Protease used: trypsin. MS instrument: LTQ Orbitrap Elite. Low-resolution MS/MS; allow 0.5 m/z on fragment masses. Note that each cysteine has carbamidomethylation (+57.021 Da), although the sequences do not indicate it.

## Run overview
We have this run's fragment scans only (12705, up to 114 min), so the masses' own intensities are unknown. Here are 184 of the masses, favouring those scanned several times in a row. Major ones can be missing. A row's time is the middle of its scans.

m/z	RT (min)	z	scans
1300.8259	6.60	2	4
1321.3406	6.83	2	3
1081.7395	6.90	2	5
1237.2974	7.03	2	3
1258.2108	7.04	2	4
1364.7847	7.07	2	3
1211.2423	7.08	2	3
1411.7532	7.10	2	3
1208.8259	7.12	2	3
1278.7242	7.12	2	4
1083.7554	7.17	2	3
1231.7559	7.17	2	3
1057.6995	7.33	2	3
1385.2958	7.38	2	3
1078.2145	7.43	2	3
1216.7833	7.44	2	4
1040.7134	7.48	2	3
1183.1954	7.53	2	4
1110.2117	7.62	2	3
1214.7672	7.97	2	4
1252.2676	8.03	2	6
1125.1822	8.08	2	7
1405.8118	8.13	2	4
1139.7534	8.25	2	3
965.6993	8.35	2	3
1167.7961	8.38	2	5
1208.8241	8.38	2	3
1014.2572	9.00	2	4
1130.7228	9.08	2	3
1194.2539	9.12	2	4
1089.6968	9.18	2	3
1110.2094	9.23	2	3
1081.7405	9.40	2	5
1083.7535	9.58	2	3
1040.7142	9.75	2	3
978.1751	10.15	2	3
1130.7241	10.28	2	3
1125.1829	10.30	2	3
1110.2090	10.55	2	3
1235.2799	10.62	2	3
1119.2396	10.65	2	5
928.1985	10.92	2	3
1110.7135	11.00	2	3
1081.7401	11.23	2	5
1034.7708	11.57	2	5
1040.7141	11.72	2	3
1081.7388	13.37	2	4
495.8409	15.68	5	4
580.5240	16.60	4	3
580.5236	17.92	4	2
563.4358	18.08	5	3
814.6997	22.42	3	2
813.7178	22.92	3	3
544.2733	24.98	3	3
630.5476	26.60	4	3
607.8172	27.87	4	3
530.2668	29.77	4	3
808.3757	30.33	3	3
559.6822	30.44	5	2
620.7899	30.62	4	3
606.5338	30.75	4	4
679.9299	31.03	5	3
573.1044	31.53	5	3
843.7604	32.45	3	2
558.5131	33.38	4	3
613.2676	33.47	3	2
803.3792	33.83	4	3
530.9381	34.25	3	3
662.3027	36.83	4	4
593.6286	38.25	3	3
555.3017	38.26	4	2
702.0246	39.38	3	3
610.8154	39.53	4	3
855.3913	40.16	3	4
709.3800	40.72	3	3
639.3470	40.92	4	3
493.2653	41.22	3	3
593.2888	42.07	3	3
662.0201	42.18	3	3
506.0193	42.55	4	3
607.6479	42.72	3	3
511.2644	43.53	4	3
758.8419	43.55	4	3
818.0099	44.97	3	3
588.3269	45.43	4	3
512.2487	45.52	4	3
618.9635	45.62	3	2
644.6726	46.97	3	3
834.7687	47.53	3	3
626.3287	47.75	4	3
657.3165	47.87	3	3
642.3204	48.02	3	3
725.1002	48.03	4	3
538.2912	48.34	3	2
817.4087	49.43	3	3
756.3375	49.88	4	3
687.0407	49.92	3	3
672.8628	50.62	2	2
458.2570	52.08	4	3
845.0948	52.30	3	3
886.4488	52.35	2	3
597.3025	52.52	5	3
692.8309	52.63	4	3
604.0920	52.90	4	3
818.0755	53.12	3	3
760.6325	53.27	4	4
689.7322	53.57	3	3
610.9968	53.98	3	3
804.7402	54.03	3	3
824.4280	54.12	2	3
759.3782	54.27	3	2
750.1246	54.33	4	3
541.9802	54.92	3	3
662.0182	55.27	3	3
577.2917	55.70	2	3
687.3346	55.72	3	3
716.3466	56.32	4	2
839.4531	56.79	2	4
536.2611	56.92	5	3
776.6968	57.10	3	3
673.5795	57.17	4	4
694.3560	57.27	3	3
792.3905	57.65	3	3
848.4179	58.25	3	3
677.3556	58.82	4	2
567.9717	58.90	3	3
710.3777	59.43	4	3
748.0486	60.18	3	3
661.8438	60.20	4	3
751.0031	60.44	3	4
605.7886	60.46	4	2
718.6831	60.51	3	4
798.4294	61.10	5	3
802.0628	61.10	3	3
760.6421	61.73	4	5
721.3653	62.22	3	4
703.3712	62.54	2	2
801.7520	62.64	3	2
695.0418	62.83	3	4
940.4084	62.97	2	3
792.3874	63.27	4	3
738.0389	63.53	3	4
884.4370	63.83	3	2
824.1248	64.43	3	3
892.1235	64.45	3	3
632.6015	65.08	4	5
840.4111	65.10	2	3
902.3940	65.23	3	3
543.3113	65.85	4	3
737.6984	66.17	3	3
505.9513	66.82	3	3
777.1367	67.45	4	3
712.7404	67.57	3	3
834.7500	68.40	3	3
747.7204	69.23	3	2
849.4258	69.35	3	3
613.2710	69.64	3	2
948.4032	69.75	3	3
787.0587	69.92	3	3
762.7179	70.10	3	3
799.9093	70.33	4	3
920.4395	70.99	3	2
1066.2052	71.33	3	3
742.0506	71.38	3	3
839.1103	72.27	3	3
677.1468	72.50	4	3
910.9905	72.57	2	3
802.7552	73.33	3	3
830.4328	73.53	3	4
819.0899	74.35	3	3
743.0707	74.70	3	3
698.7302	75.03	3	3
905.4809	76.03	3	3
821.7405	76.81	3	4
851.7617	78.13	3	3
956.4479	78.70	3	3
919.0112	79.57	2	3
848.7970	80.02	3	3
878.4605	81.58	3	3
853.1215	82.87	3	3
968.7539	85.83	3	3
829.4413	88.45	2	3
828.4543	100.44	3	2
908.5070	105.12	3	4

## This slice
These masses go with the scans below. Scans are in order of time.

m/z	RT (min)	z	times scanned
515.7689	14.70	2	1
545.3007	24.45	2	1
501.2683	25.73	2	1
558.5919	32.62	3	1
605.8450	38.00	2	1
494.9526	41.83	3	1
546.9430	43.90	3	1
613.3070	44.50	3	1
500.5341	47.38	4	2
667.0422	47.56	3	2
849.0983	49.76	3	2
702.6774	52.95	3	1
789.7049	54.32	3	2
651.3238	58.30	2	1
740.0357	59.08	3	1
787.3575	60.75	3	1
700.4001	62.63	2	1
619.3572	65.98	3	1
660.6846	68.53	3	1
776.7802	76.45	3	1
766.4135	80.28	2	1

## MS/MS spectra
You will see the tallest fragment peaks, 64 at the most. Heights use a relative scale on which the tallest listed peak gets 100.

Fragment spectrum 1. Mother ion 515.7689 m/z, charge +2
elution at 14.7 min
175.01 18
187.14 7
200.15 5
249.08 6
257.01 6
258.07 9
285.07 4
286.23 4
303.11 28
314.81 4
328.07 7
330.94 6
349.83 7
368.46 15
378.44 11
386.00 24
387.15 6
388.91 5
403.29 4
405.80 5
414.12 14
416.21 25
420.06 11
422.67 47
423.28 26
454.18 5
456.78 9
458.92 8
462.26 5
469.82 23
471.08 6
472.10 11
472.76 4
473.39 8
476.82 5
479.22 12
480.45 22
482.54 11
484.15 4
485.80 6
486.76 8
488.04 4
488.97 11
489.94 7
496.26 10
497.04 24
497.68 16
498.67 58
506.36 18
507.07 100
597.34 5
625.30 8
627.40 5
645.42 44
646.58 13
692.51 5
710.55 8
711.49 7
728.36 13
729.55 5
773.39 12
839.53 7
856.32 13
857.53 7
Top hit: ADAQQTLQR (confident, 99%)
Marked peaks:
175.01 → y1
187.14 → b2
258.07 → b3
285.07 → y2-H2O
303.11 → y2
386.00 → b4
416.21 → y3
422.67 → y7²⁺
480.45 → y8²⁺
496.26 → b5-H2O
507.07 → prec-H2O²⁺
627.40 → y5-H2O
645.42 → y5
646.58 → y5 M+1
728.36 → b7
729.55 → b7 M+1
773.39 → y6
856.32 → b8

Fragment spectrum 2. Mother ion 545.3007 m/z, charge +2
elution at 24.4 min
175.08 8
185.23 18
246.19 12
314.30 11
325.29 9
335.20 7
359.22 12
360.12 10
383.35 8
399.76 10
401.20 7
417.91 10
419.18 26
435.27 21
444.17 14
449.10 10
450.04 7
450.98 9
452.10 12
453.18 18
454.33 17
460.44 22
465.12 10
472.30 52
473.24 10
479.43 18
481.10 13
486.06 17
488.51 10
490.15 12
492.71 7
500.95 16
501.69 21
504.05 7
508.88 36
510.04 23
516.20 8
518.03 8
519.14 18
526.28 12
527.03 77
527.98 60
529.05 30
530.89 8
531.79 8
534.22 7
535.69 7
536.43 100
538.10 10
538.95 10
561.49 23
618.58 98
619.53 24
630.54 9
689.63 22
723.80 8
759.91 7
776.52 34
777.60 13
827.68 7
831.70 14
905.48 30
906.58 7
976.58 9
Top hit: IAESAGTTLAR (confident, 99%)
Marked peaks:
175.08 → y1
185.23 → b2
246.19 → y2
314.30 → b3
359.22 → y3
383.35 → b4-H2O
401.20 → b4
460.44 → y4
472.30 → b5
473.24 → b5 M+1
536.43 → prec-H2O²⁺
561.49 → y5
618.58 → y6
619.53 → y6 M+1
630.54 → b7
689.63 → y7
776.52 → y8
777.60 → y8 M+1
905.48 → y9
906.58 → y9 M+1
976.58 → y10

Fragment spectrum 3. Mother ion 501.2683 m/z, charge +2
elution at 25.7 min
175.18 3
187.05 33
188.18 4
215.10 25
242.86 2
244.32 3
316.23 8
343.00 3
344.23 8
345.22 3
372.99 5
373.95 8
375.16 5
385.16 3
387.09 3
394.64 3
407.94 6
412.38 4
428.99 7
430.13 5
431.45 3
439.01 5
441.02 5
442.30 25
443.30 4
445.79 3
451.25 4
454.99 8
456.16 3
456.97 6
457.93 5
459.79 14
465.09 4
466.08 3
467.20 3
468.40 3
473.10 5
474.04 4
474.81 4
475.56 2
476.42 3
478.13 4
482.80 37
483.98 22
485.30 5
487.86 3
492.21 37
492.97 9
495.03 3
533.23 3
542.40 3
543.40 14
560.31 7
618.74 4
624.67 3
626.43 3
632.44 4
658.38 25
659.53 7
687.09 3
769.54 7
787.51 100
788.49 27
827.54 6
Top hit: TLEDTPAVR (confident, 99%)
Marked peaks:
175.18 → y1
187.05 → a2
215.10 → b2
316.23 → a3
344.23 → b3
442.30 → y4
443.30 → y4 M+1
492.21 → prec-H2O²⁺
543.40 → y5
560.31 → b5
658.38 → y6
659.53 → y6 M+1
787.51 → y7
788.49 → y7 M+1
827.54 → b8

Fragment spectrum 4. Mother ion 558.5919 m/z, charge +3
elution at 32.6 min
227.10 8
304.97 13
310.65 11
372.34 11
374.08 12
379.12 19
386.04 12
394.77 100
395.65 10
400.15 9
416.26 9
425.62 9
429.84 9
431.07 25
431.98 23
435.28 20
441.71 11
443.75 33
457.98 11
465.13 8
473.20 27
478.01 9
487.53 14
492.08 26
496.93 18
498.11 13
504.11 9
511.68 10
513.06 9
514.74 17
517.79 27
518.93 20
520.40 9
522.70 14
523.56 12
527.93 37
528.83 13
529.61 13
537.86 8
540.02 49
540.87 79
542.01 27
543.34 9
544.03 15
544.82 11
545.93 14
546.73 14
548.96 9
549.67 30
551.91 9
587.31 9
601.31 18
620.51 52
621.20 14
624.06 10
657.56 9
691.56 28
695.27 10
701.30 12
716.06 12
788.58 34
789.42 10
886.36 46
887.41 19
Top hit: FGHNEGDEPAFTQPK (confident, 99%)
Marked peaks:
372.34 → y3
394.77 → y7²⁺
443.75 → b8²⁺
473.20 → y4
527.93 → b10²⁺
620.51 → y5
691.56 → y6
716.06 → b13²⁺
788.58 → y7
789.42 → y7 M+1
886.36 → b8
887.41 → b8 M+1

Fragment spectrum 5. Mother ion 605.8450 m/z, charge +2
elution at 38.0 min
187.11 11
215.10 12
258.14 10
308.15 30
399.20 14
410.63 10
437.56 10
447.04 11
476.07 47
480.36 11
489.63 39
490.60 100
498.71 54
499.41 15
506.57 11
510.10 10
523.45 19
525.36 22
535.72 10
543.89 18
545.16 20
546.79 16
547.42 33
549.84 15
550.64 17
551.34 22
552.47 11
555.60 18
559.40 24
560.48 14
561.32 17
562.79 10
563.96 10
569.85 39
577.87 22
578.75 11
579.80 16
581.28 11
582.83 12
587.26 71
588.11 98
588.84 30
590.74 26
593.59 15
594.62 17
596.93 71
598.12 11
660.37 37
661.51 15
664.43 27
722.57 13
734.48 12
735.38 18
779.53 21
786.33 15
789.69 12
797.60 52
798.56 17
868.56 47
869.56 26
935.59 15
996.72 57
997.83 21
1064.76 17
Top hit: TIQAHIASLEK (confident, 99%)
Marked peaks:
187.11 → a2
215.10 → b2
258.14 → y2-H2O
476.07 → y4
498.71 → y9²⁺
547.42 → y5
551.34 → b5
555.60 → y10²⁺
596.93 → prec-H2O²⁺
660.37 → y6
661.51 → y6 M+1
664.43 → b6
735.38 → b7
779.53 → y7-H2O
797.60 → y7
798.56 → y7 M+1
868.56 → y8
869.56 → y8 M+1
935.59 → b9
996.72 → y9
997.83 → y9 M+1
1064.76 → b10

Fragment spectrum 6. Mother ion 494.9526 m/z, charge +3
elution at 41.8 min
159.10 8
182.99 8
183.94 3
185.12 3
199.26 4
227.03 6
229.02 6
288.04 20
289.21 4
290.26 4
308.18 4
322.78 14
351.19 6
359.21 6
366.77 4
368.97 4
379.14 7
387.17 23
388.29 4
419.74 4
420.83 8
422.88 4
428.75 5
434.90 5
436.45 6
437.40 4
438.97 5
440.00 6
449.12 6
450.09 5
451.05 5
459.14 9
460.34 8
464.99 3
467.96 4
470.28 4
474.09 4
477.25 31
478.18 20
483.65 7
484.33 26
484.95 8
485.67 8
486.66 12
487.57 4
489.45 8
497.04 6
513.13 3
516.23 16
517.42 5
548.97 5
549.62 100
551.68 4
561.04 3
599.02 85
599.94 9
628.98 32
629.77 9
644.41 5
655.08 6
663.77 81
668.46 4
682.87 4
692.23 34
Top hit: IIQERDLVGNVAR (doubtful, 30%)
Marked peaks:
227.03 → b2
459.14 → y4
484.33 → b4 or b8²⁺
516.23 → y5
517.42 → y5 M+1
628.98 → y11²⁺

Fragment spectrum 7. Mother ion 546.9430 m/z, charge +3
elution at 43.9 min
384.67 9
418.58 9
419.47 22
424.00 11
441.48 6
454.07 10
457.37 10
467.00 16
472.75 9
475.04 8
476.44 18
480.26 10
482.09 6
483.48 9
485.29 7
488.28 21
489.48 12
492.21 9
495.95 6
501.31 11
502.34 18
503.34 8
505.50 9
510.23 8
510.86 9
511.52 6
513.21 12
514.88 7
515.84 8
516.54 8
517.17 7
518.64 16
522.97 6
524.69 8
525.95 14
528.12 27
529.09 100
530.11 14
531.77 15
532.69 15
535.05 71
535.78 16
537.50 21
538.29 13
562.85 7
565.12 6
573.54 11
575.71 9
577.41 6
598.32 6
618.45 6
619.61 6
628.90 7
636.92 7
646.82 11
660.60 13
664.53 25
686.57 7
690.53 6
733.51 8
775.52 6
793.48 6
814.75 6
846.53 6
Top hit: RFDSINLESTETAR (confident, 99%)
Marked peaks:
419.47 → b3
424.00 → b7²⁺
454.07 → y8²⁺
476.44 → y4
488.28 → b4-H2O or b8²⁺
510.86 → y9²⁺
577.41 → y5
664.53 → y6
793.48 → y7
846.53 → b7

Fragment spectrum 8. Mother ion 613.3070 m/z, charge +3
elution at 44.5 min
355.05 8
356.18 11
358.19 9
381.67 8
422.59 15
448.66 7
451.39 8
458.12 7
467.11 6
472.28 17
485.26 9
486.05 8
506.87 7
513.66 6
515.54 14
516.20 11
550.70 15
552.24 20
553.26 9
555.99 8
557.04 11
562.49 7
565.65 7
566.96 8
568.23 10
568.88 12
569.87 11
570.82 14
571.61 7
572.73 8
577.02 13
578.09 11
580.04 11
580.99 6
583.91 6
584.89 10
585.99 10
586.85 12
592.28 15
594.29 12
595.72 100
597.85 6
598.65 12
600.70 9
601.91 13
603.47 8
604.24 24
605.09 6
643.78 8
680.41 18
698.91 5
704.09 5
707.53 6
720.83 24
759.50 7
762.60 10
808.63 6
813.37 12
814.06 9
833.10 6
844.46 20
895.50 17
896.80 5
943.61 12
Top hit: RTDLTQEVSQQTFER (confident, 99%)
Marked peaks:
356.18 → b3-NH3
358.19 → b6²⁺
451.39 → y3
472.28 → b8²⁺
552.24 → y4
553.26 → y4 M+1
562.49 → y9²⁺
580.04 → b10²⁺
643.78 → b11²⁺
680.41 → y5
808.63 → y6
844.46 → b7
895.50 → y7
943.61 → b8

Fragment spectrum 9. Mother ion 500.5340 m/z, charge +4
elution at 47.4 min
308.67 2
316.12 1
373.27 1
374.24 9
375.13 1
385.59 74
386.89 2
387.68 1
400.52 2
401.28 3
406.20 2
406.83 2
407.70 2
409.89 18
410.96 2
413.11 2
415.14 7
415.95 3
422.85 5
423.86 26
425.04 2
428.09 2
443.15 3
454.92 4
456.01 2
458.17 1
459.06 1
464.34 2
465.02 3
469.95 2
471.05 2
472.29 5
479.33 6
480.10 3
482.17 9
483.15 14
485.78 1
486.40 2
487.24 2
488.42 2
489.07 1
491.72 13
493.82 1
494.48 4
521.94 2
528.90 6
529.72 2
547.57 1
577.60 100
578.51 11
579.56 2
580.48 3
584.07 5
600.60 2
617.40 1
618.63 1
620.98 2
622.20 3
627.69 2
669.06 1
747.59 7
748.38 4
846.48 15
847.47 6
Top hit: YVRVNDVPVLVEPSTRR (confident, 99%)
Marked peaks:
374.24 → b6²⁺
385.59 → y10³⁺
401.28 → b3-H2O
423.86 → b7²⁺
472.29 → b8²⁺
479.33 → y8²⁺
528.90 → y9²⁺
577.60 → y10²⁺
846.48 → b7
847.47 → b7 M+1

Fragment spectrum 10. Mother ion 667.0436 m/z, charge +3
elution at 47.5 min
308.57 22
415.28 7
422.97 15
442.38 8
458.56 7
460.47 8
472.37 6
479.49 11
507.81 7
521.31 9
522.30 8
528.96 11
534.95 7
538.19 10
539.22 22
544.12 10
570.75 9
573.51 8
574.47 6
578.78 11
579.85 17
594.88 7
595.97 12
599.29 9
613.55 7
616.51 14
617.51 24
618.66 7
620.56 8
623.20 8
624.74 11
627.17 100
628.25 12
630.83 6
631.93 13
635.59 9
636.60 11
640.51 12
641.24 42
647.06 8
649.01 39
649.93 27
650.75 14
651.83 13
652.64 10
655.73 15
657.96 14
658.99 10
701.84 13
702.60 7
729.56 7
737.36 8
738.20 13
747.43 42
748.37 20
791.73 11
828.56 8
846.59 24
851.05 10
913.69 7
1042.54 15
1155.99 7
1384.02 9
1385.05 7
The same neutral mass as scan 9, at another charge and at about the same time. The peaks in common include that scan's b7, b8²⁺, y8²⁺ and y9²⁺.
Top hit: YVRVNDVPVLVEPSTRR (confident, 99%)
Marked peaks:
415.28 → y3-NH3
422.97 → y7²⁺
472.37 → b8²⁺
479.49 → y8²⁺
528.96 → y9²⁺
578.78 → b10²⁺
579.85 → y15³⁺
599.29 → y5-NH3
616.51 → y5
627.17 → y11²⁺
729.56 → b6-H2O
747.43 → b6
748.37 → b6 M+1
828.56 → b7-H2O
846.59 → b7
1042.54 → b9

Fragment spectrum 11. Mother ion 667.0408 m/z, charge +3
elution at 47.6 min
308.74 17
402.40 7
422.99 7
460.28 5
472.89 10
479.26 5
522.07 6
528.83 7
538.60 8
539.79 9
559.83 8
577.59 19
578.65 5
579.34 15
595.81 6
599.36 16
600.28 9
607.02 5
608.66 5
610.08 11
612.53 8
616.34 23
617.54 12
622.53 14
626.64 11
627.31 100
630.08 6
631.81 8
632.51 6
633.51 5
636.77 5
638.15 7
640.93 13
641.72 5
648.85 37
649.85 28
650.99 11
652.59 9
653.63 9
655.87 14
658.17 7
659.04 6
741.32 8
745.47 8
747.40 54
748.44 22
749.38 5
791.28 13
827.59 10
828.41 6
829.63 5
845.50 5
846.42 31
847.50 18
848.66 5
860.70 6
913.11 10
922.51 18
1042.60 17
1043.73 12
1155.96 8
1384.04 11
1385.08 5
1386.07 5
The same neutral mass as scan 9, in a different charge state and at about the same time. Recurring here: scan 9's b7, y8²⁺, y9²⁺ and y10²⁺.
Top hit: YVRVNDVPVLVEPSTRR (confident, 99%)
Marked peaks:
308.74 → y5²⁺
422.99 → y7²⁺
479.26 → y8²⁺
528.83 → y9²⁺
577.59 → y10²⁺
599.36 → y5-NH3
616.34 → y5
627.31 → y11²⁺
632.51 → b5
745.47 → y6
747.40 → b6
748.44 → b6 M+1
791.28 → y14²⁺
846.42 → b7
847.50 → b7 M+1
913.11 → b16²⁺
1042.60 → b9
1043.73 → b9 M+1

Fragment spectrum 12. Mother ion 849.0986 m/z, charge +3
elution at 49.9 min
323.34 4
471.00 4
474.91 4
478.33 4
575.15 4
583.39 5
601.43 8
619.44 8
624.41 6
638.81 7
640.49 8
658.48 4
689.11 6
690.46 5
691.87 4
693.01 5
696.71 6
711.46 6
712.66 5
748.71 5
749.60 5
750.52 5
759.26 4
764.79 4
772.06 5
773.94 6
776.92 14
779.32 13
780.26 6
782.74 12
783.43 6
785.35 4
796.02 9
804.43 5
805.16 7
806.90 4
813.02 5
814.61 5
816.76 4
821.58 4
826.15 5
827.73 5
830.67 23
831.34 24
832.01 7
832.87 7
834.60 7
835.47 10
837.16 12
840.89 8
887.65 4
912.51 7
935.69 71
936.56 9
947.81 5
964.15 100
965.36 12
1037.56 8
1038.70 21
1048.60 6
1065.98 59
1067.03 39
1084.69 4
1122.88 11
Top hit: ISTLGFGPSQPIASNATSDGRAQNR (fairly confident, 90%)
Marked peaks:
601.43 → b6-H2O
619.44 → b6
638.81 → y12²⁺
779.32 → y15²⁺
782.74 → y23³⁺
935.69 → y18²⁺
964.15 → y19²⁺
1037.56 → y20²⁺
1065.98 → y21²⁺
1122.88 → y22²⁺

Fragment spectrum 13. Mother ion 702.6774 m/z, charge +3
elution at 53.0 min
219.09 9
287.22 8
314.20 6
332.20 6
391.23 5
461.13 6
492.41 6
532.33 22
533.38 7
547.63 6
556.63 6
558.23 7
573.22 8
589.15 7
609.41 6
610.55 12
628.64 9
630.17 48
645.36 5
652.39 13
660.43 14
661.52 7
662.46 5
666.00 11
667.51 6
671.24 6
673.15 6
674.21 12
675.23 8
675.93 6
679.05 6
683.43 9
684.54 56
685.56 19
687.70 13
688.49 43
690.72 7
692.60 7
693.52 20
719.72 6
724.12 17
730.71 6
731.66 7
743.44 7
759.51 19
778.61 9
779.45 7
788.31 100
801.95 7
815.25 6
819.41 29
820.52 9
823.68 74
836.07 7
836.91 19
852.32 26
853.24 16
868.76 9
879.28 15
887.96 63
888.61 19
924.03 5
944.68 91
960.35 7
Top hit: AFIEAGAAGVHYEDQLASEK (confident, 99%)
Marked peaks:
219.09 → b2
314.20 → b3-H2O
332.20 → b3
532.33 → b5
533.38 → b5 M+1
610.55 → y10²⁺
630.17 → y18³⁺
660.43 → b7
661.52 → b7 M+1
688.49 → y12²⁺
724.12 → y13²⁺
759.51 → y14²⁺
788.31 → b9 or y15²⁺
823.68 → y16²⁺
836.91 → b16²⁺
887.96 → y17²⁺
944.68 → y18²⁺

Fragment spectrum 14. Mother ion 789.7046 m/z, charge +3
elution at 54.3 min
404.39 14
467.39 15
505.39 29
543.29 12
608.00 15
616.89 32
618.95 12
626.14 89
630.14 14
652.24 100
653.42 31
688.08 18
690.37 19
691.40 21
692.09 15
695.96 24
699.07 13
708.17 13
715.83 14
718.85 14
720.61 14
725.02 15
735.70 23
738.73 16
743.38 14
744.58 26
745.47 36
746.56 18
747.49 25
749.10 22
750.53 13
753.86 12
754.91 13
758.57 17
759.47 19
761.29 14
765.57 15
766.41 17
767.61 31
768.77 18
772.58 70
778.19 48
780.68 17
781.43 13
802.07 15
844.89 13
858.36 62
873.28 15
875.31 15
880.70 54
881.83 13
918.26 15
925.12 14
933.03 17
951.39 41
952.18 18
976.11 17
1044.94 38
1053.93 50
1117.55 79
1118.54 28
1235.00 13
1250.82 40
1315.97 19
Top hit: KAIDDSDEAGDPTTADIFTAASR (confident, 99%)
Marked peaks:
404.39 → y4
505.39 → y5
543.29 → b5
608.00 → b12²⁺
626.14 → y12²⁺
652.24 → y6
653.42 → y6 M+1
744.58 → b15²⁺
745.47 → b7
746.56 → b7 M+1
747.49 → y15²⁺ or y7-H2O
765.57 → y7
802.07 → b16²⁺
858.36 → b17²⁺
880.70 → y8
881.83 → y8 M+1
951.39 → y9
1053.93 → b21²⁺
1117.55 → b11
1118.54 → b11 M+1
1250.82 → y12

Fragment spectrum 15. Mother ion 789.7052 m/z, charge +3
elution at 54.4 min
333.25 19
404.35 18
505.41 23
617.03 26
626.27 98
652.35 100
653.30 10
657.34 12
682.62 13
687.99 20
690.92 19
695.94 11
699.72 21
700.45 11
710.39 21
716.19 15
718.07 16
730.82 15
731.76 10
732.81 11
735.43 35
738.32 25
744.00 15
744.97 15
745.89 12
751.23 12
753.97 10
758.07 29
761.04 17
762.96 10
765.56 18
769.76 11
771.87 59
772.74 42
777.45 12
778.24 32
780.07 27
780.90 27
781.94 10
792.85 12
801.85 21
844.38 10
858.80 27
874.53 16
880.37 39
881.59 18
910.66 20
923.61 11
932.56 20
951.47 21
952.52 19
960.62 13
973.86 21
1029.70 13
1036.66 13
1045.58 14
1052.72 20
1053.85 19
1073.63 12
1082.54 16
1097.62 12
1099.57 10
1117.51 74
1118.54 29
The same precursor as scan 14 and at about the same time. Shared peaks include scan 14's b16²⁺, y4, y5, y6, y7, y8, y9 and y12²⁺.
Top hit: KAIDDSDEAGDPTTADIFTAASR (confident, 99%)
Marked peaks:
333.25 → y3
404.35 → y4
505.41 → y5
626.27 → y12²⁺
652.35 → y6
653.30 → y6 M+1
735.43 → b15-H2O²⁺
765.56 → y7
801.85 → b16²⁺
874.53 → b8
880.37 → y8
951.47 → y9
1052.72 → y10
1117.51 → b11
1118.54 → b11 M+1

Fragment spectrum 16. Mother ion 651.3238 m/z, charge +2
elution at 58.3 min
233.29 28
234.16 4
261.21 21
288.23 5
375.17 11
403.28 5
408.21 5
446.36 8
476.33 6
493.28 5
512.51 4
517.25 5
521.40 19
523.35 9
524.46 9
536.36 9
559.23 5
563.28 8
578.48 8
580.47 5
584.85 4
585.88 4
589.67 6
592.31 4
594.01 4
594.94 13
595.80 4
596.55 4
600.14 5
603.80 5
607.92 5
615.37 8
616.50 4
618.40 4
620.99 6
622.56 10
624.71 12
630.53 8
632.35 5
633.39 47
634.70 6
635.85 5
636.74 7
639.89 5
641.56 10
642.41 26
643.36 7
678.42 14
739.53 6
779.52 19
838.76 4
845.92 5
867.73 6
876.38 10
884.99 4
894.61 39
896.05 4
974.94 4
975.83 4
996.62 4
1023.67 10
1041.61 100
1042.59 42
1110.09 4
Top hit: IFFDTDSTSIR (confident, 99%)
Marked peaks:
233.29 → a2
261.21 → b2
288.23 → y2
375.17 → y3
476.33 → y4
521.40 → y9²⁺
523.35 → b4
594.94 → y10²⁺
642.41 → prec-H2O²⁺
678.42 → y6
739.53 → b6
779.52 → y7
894.61 → y8
1041.61 → y9
1042.59 → y9 M+1

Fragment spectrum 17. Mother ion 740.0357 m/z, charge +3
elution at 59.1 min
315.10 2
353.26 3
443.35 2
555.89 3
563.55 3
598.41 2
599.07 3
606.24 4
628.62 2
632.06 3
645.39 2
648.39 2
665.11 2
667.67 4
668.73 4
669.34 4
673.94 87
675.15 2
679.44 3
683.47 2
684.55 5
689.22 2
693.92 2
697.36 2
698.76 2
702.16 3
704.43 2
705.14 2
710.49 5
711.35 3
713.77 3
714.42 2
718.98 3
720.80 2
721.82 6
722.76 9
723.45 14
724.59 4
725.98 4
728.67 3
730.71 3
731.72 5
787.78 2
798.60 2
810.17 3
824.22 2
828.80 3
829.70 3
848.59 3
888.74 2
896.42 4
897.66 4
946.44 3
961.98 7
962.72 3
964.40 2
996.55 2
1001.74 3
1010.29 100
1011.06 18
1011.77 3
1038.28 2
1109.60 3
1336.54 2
Top hit: AQPEHFGDGGIFDQIYKPAK (confident, 99%)
Marked peaks:
315.10 → y3
443.35 → y4
606.24 → y5
673.94 → y18³⁺
962.72 → y8
996.55 → b10
1010.29 → y18²⁺

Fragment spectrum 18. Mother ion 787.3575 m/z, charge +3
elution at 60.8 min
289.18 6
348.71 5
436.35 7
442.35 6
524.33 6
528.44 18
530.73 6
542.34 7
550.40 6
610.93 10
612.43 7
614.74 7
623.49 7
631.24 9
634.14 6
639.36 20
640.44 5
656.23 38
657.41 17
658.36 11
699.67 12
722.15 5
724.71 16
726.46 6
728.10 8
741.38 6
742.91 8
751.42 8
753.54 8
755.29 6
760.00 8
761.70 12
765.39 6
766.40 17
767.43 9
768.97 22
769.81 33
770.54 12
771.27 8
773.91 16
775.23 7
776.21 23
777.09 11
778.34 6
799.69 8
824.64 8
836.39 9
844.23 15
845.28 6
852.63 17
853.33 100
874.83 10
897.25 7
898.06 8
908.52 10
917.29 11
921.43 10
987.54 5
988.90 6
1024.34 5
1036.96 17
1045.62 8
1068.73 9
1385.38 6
Top hit: VQSNVQPASDDSSNFSFNFGGR (fairly confident, 90%)
Marked peaks:
289.18 → y3
436.35 → y4
528.44 → b5
550.40 → y5
614.74 → b12²⁺
639.36 → b6-NH3
640.44 → b6-NH3 M+1
656.23 → b6
657.41 → b6 M+1
753.54 → b7
760.00 → y14-H2O²⁺
766.40 → y7-H2O
767.43 → y7-H2O M+1
768.97 → y14²⁺
824.64 → b8
853.33 → y16²⁺
917.29 → y17²⁺
1045.62 → y9

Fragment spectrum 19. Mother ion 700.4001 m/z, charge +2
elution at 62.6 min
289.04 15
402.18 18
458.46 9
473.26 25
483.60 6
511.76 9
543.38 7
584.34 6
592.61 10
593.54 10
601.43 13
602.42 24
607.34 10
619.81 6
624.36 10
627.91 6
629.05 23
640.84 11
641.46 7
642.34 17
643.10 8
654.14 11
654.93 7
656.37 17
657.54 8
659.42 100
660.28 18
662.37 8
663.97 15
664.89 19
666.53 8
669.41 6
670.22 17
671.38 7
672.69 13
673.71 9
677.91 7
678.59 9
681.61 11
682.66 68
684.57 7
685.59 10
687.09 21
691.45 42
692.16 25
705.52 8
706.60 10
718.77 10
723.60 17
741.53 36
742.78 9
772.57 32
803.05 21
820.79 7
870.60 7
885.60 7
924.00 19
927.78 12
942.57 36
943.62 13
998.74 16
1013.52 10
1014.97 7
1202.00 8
Top hit: VVSTAGLLGEAINR (confident, 99%)
Marked peaks:
289.04 → y2
402.18 → y3
458.46 → b5
473.26 → y4
584.34 → y5-H2O
601.43 → y12²⁺
602.42 → y5
641.46 → y6-H2O
659.42 → y6
660.28 → y6 M+1
691.45 → prec-H2O²⁺
723.60 → b8-H2O
741.53 → b8
772.57 → y7
885.60 → y8
927.78 → b10
942.57 → y9
943.62 → y9 M+1
998.74 → b11
1013.52 → y10

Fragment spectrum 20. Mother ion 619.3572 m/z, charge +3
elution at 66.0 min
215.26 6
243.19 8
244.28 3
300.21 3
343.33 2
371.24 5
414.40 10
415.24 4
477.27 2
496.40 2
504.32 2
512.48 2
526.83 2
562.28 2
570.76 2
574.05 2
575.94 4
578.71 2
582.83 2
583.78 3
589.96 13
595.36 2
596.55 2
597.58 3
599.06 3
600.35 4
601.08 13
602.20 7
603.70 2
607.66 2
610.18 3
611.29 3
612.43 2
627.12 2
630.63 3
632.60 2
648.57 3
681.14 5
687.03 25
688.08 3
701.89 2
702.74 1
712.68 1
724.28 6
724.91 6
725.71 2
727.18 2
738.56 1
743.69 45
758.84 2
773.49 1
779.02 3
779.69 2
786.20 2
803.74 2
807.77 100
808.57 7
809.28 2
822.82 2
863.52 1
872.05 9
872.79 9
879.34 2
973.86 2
Top hit: IEGAPEGTKGISLFIVPK (confident, 99%)
Marked peaks:
215.26 → a2
243.19 → b2
300.21 → b3
343.33 → y3
371.24 → b4
630.63 → y12²⁺
743.69 → y14²⁺
779.02 → y15²⁺
803.74 → y7
807.77 → y16²⁺
872.05 → y17²⁺

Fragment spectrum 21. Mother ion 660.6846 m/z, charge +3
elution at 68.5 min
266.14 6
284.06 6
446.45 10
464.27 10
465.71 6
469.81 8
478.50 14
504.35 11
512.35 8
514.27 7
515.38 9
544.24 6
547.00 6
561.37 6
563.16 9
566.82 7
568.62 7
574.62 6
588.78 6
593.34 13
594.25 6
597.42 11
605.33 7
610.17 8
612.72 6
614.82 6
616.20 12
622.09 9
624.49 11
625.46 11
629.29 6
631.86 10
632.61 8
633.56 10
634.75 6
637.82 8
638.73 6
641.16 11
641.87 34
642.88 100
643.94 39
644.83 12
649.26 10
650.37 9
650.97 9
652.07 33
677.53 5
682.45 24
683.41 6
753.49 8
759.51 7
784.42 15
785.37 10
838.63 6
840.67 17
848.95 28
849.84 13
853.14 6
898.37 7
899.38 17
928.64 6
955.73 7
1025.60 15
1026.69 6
Top hit: SPVETRWVGQSAGIFFAK (confident, 99%)
Marked peaks:
266.14 → b3-H2O
478.50 → b8²⁺
504.35 → y10-H2O²⁺
512.35 → y4
514.27 → b5
563.16 → y11²⁺
631.86 → y17³⁺
682.45 → y6
683.41 → y6 M+1
753.49 → y7
784.42 → y14²⁺
840.67 → y8 or y15-NH3²⁺
848.95 → y15²⁺
955.73 → b8
1025.60 → y10
1026.69 → y10 M+1

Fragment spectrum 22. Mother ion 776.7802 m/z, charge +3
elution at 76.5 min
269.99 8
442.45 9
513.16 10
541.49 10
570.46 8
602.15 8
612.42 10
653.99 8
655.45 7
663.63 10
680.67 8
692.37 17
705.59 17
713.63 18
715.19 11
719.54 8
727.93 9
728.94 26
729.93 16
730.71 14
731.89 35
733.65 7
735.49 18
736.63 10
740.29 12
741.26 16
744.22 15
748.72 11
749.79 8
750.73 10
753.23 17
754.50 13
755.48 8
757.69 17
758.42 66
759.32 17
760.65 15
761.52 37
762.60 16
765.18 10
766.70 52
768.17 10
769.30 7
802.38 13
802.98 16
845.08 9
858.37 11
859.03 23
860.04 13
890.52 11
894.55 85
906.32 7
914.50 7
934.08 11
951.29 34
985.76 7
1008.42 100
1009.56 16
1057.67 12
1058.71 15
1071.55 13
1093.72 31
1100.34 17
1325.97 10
Top hit: AAAVDIAIAASEKLLAEKTTAAAK selected as M+1 (fairly confident, 90%)
Marked peaks:
541.49 → b6
612.42 → b7
653.99 → b14-H2O²⁺
680.67 → b21³⁺
705.59 → y21³⁺
719.54 → b15²⁺
727.93 → b23³⁺
766.70 → y15²⁺
802.38 → y16²⁺ or y8-NH3
858.37 → y17²⁺
890.52 → y9
934.08 → b19²⁺
985.76 → y10-H2O
1008.42 → y20²⁺
1057.67 → y21²⁺

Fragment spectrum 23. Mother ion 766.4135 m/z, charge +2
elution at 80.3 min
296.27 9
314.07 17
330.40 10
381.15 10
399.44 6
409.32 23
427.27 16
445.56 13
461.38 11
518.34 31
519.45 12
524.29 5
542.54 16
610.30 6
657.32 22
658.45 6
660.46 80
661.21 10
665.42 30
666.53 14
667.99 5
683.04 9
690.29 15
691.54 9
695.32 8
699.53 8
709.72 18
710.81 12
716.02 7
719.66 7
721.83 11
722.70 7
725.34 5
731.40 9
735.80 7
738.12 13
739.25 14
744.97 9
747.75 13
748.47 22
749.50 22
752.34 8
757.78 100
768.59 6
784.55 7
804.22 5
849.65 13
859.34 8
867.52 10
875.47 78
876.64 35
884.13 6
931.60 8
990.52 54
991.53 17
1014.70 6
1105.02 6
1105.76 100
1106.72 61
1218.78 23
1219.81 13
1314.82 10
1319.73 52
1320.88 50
Top hit: LVTIDDPIFGGWAK (confident, 99%)
Marked peaks:
296.27 → b3-H2O
314.07 → b3
399.44 → a4
409.32 → b4-H2O
427.27 → b4
461.38 → y4
518.34 → y5
519.45 → y5 M+1
524.29 → b5-H2O
542.54 → b5
657.32 → b6
658.45 → b6 M+1
660.46 → y12²⁺
665.42 → y6
666.53 → y6 M+1
757.78 → prec-H2O²⁺
849.65 → b8-H2O
867.52 → b8
875.47 → y8
876.64 → y8 M+1
990.52 → y9
991.53 → y9 M+1
1014.70 → b9
1105.76 → y10
1106.72 → y10 M+1
1218.78 → y11
1219.81 → y11 M+1
1314.82 → b12
1319.73 → y12
1320.88 → y12 M+1

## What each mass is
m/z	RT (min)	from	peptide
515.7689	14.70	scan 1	ADAQQTLQR
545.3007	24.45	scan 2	IAESAGTTLAR
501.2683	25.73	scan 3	TLEDTPAVR
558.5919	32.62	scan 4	FGHNEGDEPAFTQPK
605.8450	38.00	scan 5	TIQAHIASLEK
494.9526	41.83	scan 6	IIQERDLVGNVAR (only a guess)
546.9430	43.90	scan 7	RFDSINLESTETAR
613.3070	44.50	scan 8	RTDLTQEVSQQTFER
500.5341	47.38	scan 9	YVRVNDVPVLVEPSTRR
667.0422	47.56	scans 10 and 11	YVRVNDVPVLVEPSTRR
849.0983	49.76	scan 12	ISTLGFGPSQPIASNATSDGRAQNR
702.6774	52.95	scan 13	AFIEAGAAGVHYEDQLASEK
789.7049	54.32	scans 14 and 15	KAIDDSDEAGDPTTADIFTAASR
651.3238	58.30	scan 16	IFFDTDSTSIR
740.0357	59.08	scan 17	AQPEHFGDGGIFDQIYKPAK
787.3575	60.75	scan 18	VQSNVQPASDDSSNFSFNFGGR
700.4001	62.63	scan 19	VVSTAGLLGEAINR
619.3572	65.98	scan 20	IEGAPEGTKGISLFIVPK
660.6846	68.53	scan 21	SPVETRWVGQSAGIFFAK
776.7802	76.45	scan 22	AAAVDIAIAASEKLLAEKTTAAAK selected as M+1
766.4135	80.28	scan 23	LVTIDDPIFGGWAK